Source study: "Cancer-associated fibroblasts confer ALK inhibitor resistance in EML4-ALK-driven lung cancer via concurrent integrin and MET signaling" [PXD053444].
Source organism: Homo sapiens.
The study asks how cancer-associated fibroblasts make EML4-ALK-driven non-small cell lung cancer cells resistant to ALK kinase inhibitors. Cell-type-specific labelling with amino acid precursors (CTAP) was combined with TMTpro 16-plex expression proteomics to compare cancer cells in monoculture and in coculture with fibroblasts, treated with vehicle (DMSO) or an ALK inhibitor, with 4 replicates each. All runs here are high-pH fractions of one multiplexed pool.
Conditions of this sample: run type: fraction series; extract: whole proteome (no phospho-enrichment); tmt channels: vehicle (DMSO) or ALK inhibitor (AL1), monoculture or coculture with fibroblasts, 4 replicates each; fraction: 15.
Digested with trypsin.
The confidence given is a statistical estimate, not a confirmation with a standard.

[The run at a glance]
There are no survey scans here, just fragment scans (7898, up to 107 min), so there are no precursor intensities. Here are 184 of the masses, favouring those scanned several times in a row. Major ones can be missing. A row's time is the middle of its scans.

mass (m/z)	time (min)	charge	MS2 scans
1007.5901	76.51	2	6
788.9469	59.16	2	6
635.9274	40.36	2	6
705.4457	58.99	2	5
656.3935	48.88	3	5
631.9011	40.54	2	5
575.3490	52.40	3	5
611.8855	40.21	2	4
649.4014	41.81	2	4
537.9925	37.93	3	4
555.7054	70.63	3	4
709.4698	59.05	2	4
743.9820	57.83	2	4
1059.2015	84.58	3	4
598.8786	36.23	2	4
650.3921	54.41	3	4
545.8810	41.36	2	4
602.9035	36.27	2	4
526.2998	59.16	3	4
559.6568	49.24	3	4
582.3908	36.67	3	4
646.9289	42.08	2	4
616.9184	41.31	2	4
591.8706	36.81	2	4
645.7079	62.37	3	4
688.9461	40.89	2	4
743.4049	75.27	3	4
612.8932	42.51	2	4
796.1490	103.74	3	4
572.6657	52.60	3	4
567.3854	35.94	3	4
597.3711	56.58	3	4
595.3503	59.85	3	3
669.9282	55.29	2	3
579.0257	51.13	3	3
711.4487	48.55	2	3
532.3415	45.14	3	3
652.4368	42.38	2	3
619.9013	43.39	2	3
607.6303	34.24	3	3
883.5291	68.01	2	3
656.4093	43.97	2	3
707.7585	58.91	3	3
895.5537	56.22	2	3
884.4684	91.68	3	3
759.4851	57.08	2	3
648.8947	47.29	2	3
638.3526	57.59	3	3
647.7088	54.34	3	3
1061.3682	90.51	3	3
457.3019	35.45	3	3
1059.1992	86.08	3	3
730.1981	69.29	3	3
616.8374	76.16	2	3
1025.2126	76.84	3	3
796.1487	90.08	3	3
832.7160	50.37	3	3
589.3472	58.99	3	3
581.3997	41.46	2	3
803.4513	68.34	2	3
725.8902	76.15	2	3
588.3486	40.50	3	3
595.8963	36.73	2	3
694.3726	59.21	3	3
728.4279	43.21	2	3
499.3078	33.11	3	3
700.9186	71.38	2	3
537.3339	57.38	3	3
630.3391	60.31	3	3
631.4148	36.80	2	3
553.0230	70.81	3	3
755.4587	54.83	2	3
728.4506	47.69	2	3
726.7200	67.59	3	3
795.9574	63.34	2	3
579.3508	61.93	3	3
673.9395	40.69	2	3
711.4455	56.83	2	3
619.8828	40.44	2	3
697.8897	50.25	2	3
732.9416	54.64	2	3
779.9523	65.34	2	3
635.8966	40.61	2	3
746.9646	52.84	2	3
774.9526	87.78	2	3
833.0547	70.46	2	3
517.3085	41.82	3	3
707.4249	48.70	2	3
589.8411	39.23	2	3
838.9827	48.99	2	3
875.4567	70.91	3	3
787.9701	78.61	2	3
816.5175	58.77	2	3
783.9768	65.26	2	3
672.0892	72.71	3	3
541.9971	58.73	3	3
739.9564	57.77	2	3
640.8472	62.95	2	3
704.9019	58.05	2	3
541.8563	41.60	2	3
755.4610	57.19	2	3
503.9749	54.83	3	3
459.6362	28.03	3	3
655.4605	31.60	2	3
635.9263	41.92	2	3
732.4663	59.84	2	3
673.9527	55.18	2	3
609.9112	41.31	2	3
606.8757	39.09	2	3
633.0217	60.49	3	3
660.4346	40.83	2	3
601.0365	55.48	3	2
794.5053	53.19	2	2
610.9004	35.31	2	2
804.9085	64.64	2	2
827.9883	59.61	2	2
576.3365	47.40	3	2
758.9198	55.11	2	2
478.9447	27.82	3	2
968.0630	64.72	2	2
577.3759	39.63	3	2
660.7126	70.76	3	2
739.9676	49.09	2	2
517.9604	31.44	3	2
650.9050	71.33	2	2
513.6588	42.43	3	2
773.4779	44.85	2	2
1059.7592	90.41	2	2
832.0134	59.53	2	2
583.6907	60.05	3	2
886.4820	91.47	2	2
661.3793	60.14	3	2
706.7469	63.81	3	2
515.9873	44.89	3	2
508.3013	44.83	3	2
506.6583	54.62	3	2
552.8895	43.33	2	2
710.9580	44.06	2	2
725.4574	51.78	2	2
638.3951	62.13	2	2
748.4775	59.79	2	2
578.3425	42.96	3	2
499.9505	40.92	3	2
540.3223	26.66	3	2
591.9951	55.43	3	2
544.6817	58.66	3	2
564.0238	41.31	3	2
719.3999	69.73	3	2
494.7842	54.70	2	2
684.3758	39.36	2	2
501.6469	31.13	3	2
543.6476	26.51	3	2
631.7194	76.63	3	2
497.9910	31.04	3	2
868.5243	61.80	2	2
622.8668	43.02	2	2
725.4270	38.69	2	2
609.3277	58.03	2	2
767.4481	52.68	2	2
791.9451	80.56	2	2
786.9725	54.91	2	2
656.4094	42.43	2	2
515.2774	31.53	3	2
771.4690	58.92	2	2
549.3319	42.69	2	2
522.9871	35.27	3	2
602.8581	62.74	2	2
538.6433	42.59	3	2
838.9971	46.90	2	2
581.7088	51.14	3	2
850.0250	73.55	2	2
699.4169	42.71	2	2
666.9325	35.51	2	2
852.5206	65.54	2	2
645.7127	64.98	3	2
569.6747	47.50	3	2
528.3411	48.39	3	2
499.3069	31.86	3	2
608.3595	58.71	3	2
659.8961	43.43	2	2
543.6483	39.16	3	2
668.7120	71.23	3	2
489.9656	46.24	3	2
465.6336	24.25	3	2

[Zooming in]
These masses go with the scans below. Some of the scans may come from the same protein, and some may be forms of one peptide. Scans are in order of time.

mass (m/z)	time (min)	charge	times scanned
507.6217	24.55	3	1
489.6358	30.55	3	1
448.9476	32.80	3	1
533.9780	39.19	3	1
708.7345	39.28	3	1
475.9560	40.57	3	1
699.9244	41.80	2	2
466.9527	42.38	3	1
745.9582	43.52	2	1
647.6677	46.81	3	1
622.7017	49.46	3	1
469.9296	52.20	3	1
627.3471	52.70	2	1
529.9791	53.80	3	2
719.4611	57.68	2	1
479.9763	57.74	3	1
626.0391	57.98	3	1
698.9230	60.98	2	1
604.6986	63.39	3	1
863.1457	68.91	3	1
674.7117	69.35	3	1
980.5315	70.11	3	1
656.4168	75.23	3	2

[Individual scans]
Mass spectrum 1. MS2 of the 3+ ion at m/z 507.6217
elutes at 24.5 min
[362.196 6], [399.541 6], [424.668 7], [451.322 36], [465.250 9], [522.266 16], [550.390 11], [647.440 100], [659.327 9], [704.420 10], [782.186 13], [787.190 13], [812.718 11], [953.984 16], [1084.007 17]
Identified fragments: y1 = 451.322, y2 = 550.390, y3 = 647.440, b1 = 465.250, b2 = 522.266, b3 = 659.327
Peptide: [TMTpro]-C[Carbamidomethyl]GHSQPVK[TMTpro] [near certain, 99%]
Protein: NFX1-type zinc finger-containing protein 1 (ZNFX1, Q9P2E3)

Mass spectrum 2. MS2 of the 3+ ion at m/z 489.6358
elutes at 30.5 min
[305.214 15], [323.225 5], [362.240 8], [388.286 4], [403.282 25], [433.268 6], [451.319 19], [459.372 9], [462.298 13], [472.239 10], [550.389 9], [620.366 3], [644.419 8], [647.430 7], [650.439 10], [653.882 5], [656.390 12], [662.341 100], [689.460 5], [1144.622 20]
Identified fragments: y1 = 451.319, y2 = 550.389, y4²⁺ = 403.282, b1 = 433.268, b3 = 662.341, y3-NH3 = 689.460, tag ion = 305.214
Peptide: [TMTpro]-QNDVRVK[TMTpro] [likely, 75%]
Protein: Mitogen-activated protein kinase kinase kinase 2 (MAP3K2, Q9Y2U5), if the peptide is right

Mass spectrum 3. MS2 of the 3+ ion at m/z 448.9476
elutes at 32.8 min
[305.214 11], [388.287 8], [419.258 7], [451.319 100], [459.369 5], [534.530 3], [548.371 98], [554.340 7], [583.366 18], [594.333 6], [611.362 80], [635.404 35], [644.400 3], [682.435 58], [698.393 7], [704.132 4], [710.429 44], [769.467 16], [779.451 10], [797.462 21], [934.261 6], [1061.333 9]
Identified fragments: y1 = 451.319, y2 = 548.371, y3 = 635.404, b5 = 554.340, b6 = 611.362, b7 = 710.429, b8 = 797.462, b6-NH3 = 594.333, b8-H2O = 779.451, a6 = 583.366, a7 = 682.435, a8 = 769.467, tag ion = 305.214
Peptide: IRGINGVSPK[TMTpro] [near certain, 99%]
Protein: Large ribosomal subunit protein uL30 (RPL7, P18124)

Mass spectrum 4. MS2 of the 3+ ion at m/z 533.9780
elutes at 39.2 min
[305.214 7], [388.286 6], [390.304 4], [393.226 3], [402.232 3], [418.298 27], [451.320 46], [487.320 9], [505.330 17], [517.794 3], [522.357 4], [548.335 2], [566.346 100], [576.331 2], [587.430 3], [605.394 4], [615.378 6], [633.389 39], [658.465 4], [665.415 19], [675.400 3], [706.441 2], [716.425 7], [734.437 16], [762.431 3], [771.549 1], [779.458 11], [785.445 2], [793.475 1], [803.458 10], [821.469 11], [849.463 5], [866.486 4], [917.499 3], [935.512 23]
Identified fragments: y1 = 451.320, y2 = 566.346, y3 = 665.415, y4 = 779.458, y5 = 866.486, b1 = 418.298, b2 = 505.330, b3 = 633.389, b4 = 734.437, b5 = 821.469, b6 = 935.512, y2-H2O = 548.335, y4-NH3 = 762.431, y5-NH3 = 849.463, b2-H2O = 487.320, b3-H2O = 615.378, b4-H2O = 716.425, b5-H2O = 803.458, b6-H2O = 917.499, a1 = 390.304, a3 = 605.394, a4 = 706.441, a5 = 793.475, tag ion = 305.214
Peptide: [TMTpro]-LSQTSNVDK[TMTpro] [near certain, 99%]
Protein: Proliferating cell nuclear antigen (PCNA, P12004)

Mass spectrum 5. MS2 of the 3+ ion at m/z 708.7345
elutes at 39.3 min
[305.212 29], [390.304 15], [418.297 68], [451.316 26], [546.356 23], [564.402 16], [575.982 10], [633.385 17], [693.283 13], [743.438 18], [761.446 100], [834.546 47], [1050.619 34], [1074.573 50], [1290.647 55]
Identified fragments: y1 = 451.316, y2 = 564.402, y5 = 834.546, y7 = 1050.619, b1 = 418.297, b2 = 546.356, b3 = 633.385, b4 = 761.446, b7 = 1074.573, b9 = 1290.647, b4-H2O = 743.438, a1 = 390.304, tag ion = 305.212
Peptide: [TMTpro]-LQSQPTDTDGGRLK[TMTpro] [near certain, 99%]
Protein: WD repeat-containing protein 44 (WDR44, Q5JSH3)

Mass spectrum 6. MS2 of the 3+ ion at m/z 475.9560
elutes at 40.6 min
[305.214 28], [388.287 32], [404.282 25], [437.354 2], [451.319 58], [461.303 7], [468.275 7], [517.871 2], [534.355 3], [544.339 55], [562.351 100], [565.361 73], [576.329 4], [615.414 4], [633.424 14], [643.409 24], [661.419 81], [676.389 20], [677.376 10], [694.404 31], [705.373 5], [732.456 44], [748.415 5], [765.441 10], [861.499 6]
Identified fragments: y1 = 451.319, y2 = 565.361, y3 = 694.404, y4 = 765.441, b1 = 404.282, b3 = 562.351, b4 = 661.419, b5 = 732.456, b6 = 861.499, y3-H2O = 676.389, y3-NH3 = 677.376, y4-NH3 = 748.415, b3-H2O = 544.339, b4-H2O = 643.409, a3 = 534.355, a4 = 633.424, tag ion = 305.214
Peptide: [TMTpro]-VASVAENK[TMTpro] [near certain, 99%]
Protein: Nuclear pore complex protein Nup93 (NUP93, Q8N1F7)

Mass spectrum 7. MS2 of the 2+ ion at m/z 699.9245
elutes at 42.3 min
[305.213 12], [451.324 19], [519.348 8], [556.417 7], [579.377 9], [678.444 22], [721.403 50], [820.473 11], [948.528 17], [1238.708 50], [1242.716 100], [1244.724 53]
Identified fragments: y1 = 451.324, y2 = 579.377, y3 = 678.444, b2 = 519.348, b4 = 721.403, b5 = 820.473, b6 = 948.528, tag ion = 305.213
Peptide: [TMTpro]-TLSDVQK[TMTpro] [near certain, 98%]
Protein: Choline transporter-like protein 1 (SLC44A1, Q8WWI5)

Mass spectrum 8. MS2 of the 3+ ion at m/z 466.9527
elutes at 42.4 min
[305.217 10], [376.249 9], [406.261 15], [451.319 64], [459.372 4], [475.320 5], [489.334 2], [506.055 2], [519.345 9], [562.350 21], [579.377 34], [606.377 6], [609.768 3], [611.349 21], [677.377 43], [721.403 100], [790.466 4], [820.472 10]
Same neutral mass as scan 7, in a different charge state and at about the same time. Recurring here: that scan's b2, b4, b5, y1 and y2.
Identified fragments: y1 = 451.319, y2 = 579.377, b1 = 406.261, b2 = 519.345, b3 = 606.377, b4 = 721.403, b5 = 820.472, y2-NH3 = 562.350
Peptide: [TMTpro]-TLSDVQK[TMTpro] [near certain, 99%]
Protein: Choline transporter-like protein 1 (SLC44A1, Q8WWI5)

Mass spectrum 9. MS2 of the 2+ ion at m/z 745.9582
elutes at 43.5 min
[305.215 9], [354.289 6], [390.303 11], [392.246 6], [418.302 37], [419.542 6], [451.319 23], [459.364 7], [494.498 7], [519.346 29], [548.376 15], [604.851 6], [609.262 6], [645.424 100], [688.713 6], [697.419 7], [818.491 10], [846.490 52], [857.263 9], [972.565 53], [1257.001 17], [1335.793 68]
Identified fragments: y1 = 451.319, y2 = 548.376, y3 = 645.424, y6 = 972.565, b1 = 418.302, b2 = 519.346, b5 = 846.490, a1 = 390.303, a5 = 818.491, tag ion = 305.215
Peptide: [TMTpro]-ITPTEPPK[TMTpro] [near certain, 99%]
Protein: Intersectin-1 (ITSN1, Q15811)

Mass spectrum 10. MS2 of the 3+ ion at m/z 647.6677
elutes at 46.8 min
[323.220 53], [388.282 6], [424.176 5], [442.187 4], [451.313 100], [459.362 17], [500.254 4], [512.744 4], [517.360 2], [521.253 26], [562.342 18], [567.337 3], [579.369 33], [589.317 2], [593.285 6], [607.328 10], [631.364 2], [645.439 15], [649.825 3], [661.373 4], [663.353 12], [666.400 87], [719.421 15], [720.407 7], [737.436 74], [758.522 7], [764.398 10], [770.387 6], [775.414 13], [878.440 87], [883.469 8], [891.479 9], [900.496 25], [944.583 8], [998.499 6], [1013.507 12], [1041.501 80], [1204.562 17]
Identified fragments: -
Peptide: none found

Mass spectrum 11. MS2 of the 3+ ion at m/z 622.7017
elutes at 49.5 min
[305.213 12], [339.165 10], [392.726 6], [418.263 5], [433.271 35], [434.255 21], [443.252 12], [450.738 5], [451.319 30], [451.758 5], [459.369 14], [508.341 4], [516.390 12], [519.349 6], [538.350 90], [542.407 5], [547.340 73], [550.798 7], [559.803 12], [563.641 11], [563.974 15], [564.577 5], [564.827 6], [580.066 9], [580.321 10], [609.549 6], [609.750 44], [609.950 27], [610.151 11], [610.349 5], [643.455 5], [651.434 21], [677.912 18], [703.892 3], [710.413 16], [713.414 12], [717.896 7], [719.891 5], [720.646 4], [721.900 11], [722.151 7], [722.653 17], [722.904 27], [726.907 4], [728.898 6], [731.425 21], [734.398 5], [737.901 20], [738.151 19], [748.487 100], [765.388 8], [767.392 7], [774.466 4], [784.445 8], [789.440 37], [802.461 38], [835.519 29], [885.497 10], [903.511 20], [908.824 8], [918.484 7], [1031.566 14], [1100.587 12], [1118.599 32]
Identified fragments: y1 = 451.319, y2 = 538.350, y3 = 651.434, y4 = 748.487, y5 = 835.519, y5²⁺ = 418.263, b1 = 434.255, b2 = 547.340, b4 = 731.425, b5 = 802.461, b6 = 903.511, b7 = 1031.566, b8 = 1118.599, b4-H2O = 713.414, b5-H2O = 784.445, b6-H2O = 885.497, b8-H2O = 1100.587, a2 = 519.349, a5 = 774.466, tag ion = 305.213
Peptide: [TMTpro]-EIPSATQSPISK[TMTpro] [near certain, 99%]
Protein: Myb-binding protein 1A (MYBBP1A, Q9BQG0)

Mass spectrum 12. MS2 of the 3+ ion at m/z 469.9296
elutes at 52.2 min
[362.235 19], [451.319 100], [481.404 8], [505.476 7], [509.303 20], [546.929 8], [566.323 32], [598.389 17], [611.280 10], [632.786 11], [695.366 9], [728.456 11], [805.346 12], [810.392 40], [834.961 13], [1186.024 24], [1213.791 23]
Identified fragments: y1 = 451.319, y2 = 598.389, b1 = 362.235, b2 = 509.303, b3 = 566.323, b4 = 695.366, b5 = 810.392
Peptide: [TMTpro]-GFGEDFK[TMTpro] [near certain, 99%]
Protein: Beta-hexosaminidase subunit alpha (HEXA, P06865)

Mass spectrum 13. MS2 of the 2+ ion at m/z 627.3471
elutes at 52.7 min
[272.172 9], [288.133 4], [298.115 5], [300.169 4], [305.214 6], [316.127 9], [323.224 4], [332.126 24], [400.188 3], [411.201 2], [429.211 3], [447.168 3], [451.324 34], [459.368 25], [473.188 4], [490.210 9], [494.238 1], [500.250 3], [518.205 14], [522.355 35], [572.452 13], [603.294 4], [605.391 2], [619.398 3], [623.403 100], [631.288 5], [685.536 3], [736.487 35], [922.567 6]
Identified fragments: y2 = 522.355, y3 = 623.403, y4 = 736.487, y5 = 922.567, b3 = 332.126, b4 = 518.205, b5 = 631.288, y3-H2O = 605.391, a4 = 490.210, a5 = 603.294, int. EW-CO = 288.133, int. EW-H2O = 298.115, int. WI = 300.169, int. EW = 316.127, int. EWI-H2O = 411.201, int. EWI = 429.211, int. MEW = 447.168, tag ion = 305.214
Peptide: AMEWITAK[TMTpro] [near certain, 99%]
Protein: ATP-dependent 6-phosphofructokinase, platelet type (PFKP, Q01813)

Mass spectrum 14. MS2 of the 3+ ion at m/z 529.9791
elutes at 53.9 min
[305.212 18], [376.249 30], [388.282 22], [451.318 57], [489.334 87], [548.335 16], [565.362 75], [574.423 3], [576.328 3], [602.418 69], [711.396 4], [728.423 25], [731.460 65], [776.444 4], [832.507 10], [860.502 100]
Identified fragments: y1 = 451.318, y2 = 565.362, y3 = 728.423, b1 = 376.249, b2 = 489.334, b3 = 602.418, b4 = 731.460, b5 = 860.502, y2-NH3 = 548.335, y3-NH3 = 711.396, a3 = 574.423, a5 = 832.507, tag ion = 305.212
Peptide: [TMTpro]-ALLEEYNK[TMTpro] [near certain, 99%]
Protein: Dynactin subunit 3 (DCTN3, O75935)

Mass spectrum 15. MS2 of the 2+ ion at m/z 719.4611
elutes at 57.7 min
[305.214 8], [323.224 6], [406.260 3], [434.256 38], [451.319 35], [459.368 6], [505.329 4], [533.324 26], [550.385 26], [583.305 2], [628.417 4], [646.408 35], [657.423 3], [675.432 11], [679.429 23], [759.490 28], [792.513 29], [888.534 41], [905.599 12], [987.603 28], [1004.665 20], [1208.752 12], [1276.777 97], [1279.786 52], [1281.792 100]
Identified fragments: y1 = 451.319, y2 = 550.385, y3 = 679.429, y4 = 792.513, y5 = 905.599, y6 = 1004.665, b1 = 434.256, b2 = 533.324, b3 = 646.408, b4 = 759.490, b5 = 888.534, b6 = 987.603, a1 = 406.260, a2 = 505.329, tag ion = 305.214
Peptide: [TMTpro]-EVLLEVK[TMTpro] [near certain, 99%]
Protein: Beta-2-syntrophin (SNTB2, Q13425) (or a close relative)

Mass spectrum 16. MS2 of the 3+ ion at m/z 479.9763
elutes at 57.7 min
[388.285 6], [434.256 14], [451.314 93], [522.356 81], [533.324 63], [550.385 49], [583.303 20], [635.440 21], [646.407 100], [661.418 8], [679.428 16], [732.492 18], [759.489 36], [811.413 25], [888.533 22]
Same neutral mass as scan 15, at another charge and at about the same time. The peaks in common include scan 15's b1, b2, b3, b4, b5, y1, y2 and y3.
Identified fragments: y1 = 451.314, y2 = 550.385, y3 = 679.428, b1 = 434.256, b2 = 533.324, b3 = 646.407, b4 = 759.489, b5 = 888.533, y3-H2O = 661.418
Peptide: [TMTpro]-EVLLEVK[TMTpro] [near certain, 99%]
Protein: Beta-2-syntrophin (SNTB2, Q13425) (or a close relative)

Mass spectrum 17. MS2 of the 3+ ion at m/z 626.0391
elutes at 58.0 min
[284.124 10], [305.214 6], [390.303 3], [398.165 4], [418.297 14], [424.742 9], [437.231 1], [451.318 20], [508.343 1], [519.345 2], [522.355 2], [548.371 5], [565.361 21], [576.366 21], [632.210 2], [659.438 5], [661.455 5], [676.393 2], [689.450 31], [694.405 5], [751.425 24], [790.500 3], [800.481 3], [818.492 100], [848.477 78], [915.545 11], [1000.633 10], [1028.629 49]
Identified fragments: y1 = 451.318, y2 = 565.361, y3 = 694.405, y4 = 751.425, y5 = 848.477, y5²⁺ = 424.742, b1 = 418.297, b2 = 519.345, b3 = 576.366, b4 = 689.450, b5 = 818.492, b6 = 915.545, b7 = 1028.629, y3-H2O = 676.393, b5-H2O = 800.481, a1 = 390.303, a3 = 548.371, a4 = 661.455, a5 = 790.500, a7 = 1000.633, int. PGE = 284.124, int. PGEN = 398.165, tag ion = 305.214
Peptide: [TMTpro]-ITGIEPLPGENK[TMTpro] [near certain, 99%]
Protein: WD repeat-containing protein 44 (WDR44, Q5JSH3)

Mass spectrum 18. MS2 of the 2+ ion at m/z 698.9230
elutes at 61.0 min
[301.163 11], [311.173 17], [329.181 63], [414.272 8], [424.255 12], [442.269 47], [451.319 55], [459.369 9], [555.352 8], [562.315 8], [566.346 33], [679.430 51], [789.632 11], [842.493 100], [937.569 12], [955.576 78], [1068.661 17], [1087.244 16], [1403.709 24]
Identified fragments: y1 = 451.319, y2 = 566.346, y3 = 679.430, y4 = 842.493, y5 = 955.576, y6 = 1068.661, b3 = 329.181, b4 = 442.269, b5 = 555.352, y5-H2O = 937.569, b3-H2O = 311.173, b4-H2O = 424.255, a4 = 414.272
Peptide: NTLIIYLDK[TMTpro] [near certain, 99%]
Protein: Complement C3 (C3, Q2UVX4, Bos taurus), a common contaminant

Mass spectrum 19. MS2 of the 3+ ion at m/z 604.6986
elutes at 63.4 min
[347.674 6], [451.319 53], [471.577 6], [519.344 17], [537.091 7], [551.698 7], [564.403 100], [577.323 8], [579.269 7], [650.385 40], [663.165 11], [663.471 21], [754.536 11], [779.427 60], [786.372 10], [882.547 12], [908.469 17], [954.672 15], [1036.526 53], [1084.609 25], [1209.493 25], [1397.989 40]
Identified fragments: y1 = 451.319, y2 = 564.403, y3 = 663.471, b2 = 519.344, b3 = 650.385, b4 = 779.427, b5 = 908.469, b6 = 1036.526
Peptide: [TMTpro]-TIMEEQLVLK[TMTpro] [near certain, 99%]
Protein: Complex I assembly factor ACAD9, mitochondrial (ACAD9, Q9H845)

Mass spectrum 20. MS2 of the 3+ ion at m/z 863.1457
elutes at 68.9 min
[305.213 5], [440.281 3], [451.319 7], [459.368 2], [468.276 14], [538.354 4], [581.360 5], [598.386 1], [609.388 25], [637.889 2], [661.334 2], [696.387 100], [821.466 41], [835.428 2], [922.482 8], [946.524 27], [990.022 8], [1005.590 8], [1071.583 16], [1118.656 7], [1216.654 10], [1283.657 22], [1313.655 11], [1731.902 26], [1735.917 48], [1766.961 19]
Identified fragments: y1 = 451.319, y2 = 538.354, y3 = 609.388, y5 = 821.466, y7 = 1005.590, y9²⁺ = 637.889, y14²⁺ = 946.524, b1 = 468.276, b2 = 581.360, b3 = 696.387, b5 = 922.482, b8 = 1313.655, b12 = 1766.961, b14²⁺ = 990.022, a1 = 440.281, tag ion = 305.213
Peptide: [TMTpro]-YLDPEYIDRIAIPDASK[TMTpro] [near certain, 99%]
Protein: Dynactin subunit 3 (DCTN3, O75935)

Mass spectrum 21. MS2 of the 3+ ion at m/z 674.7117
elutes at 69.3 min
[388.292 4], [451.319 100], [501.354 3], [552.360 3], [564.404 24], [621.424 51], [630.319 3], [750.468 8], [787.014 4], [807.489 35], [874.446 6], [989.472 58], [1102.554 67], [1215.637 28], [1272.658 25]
Identified fragments: y1 = 451.319, y2 = 564.404, y3 = 621.424, y4 = 750.468, y5 = 807.489, b6 = 630.319, b8 = 874.446, b9 = 989.472, b10 = 1102.554, b11 = 1215.637, b12 = 1272.658
Peptide: SGETVRLMDLLGEGLK[TMTpro] [near certain, 99%]
Protein: Arginine--tRNA ligase, cytoplasmic (RARS1, P54136)

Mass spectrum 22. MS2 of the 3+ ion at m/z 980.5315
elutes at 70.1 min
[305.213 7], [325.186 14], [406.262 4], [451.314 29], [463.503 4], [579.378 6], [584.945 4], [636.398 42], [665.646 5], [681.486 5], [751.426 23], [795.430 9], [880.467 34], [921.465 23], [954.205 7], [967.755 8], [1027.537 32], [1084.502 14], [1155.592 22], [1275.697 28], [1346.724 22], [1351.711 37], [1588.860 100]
Identified fragments: y1 = 451.314, y2 = 579.378, y3 = 636.398, y4 = 751.426, y5 = 880.467, y6 = 1027.537, y7 = 1155.592, y9 = 1351.711, b8 = 1275.697, b9 = 1346.724, b11 = 1588.860, int. PVQ = 325.186, tag ion = 305.213
Peptide: [TMTpro]-WERLTVADALEPVQFEDGQK[TMTpro] [near certain, 99%]
Protein: cAMP-dependent protein kinase type I-alpha regulatory subunit (PRKAR1A, P10644)

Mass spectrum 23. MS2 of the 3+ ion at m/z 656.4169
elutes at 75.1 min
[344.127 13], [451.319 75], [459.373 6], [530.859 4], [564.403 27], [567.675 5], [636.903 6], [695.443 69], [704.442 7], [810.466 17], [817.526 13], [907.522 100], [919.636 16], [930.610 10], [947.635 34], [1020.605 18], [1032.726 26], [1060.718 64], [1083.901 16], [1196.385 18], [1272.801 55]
Identified fragments: y1 = 451.319, y2 = 564.403, y3 = 695.443, y4 = 810.466, y5 = 907.522, y6 = 1020.605, b5 = 947.635, b6 = 1060.718, b6²⁺ = 530.859, b8 = 1272.801, b8²⁺ = 636.903, b3-NH3 = 704.442, b4-NH3 = 817.526, b5-NH3 = 930.610, a5 = 919.636, a6 = 1032.726, int. PDM = 344.127
Peptide: [TMTpro]-IRFLILPDMLK[TMTpro] [near certain, 99%]
Protein: Small nuclear ribonucleoprotein Sm D3 (SNRPD3, P62318)

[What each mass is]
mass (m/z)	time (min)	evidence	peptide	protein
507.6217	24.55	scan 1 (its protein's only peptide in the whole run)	[TMTpro]-C[Carbamidomethyl]GHSQPVK[TMTpro]	ZNFX1 (rests on one peptide)
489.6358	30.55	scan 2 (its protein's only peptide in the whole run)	[TMTpro]-QNDVRVK[TMTpro] (uncertain)	MAP3K2, if the peptide is right (rests on one peptide)
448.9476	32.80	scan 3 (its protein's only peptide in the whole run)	IRGINGVSPK[TMTpro]	RPL7 (rests on one peptide)
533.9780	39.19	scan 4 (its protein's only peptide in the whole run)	[TMTpro]-LSQTSNVDK[TMTpro]	PCNA (rests on one peptide)
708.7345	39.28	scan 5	[TMTpro]-LQSQPTDTDGGRLK[TMTpro]	WDR44
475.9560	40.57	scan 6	[TMTpro]-VASVAENK[TMTpro]	NUP93
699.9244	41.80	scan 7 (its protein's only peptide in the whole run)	[TMTpro]-TLSDVQK[TMTpro]	SLC44A1 (rests on one peptide)
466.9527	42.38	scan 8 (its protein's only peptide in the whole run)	[TMTpro]-TLSDVQK[TMTpro]	SLC44A1 (rests on one peptide)
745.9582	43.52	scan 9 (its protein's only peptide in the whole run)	[TMTpro]-ITPTEPPK[TMTpro]	ITSN1 (rests on one peptide)
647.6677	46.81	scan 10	unassigned	-
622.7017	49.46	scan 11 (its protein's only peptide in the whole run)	[TMTpro]-EIPSATQSPISK[TMTpro]	MYBBP1A (rests on one peptide)
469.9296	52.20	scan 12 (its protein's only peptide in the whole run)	[TMTpro]-GFGEDFK[TMTpro]	HEXA (rests on one peptide)
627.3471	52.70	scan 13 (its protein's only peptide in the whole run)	AMEWITAK[TMTpro]	PFKP (rests on one peptide)
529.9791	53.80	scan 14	[TMTpro]-ALLEEYNK[TMTpro]	DCTN3
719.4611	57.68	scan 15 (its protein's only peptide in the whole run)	[TMTpro]-EVLLEVK[TMTpro]	SNTB2 (or a close relative) (rests on one peptide)
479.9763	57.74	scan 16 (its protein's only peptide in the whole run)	[TMTpro]-EVLLEVK[TMTpro]	SNTB2 (or a close relative) (rests on one peptide)
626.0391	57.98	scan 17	[TMTpro]-ITGIEPLPGENK[TMTpro]	WDR44
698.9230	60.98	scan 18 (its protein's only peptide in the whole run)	NTLIIYLDK[TMTpro]	C3 of Bos taurus, a contaminant (rests on one peptide)
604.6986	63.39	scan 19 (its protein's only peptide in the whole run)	[TMTpro]-TIMEEQLVLK[TMTpro]	ACAD9 (rests on one peptide)
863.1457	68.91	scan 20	[TMTpro]-YLDPEYIDRIAIPDASK[TMTpro]	DCTN3
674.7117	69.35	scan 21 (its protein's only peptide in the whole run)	SGETVRLMDLLGEGLK[TMTpro]	RARS1 (rests on one peptide)
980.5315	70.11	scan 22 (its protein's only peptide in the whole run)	[TMTpro]-WERLTVADALEPVQFEDGQK[TMTpro]	PRKAR1A (rests on one peptide)
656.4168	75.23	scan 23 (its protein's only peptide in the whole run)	[TMTpro]-IRFLILPDMLK[TMTpro]	SNRPD3 (rests on one peptide)

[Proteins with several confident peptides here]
- Scans 5 and 17: 2 peptides of WD repeat-containing protein 44 (WDR44, Q5JSH3). These scans cover residues 409-422 and 745-756 of its 913 residues.
- Scans 14 and 20: 2 peptides of Dynactin subunit 3 (DCTN3, O75935). These scans cover residues 67-83 and 149-156 of its 186 residues.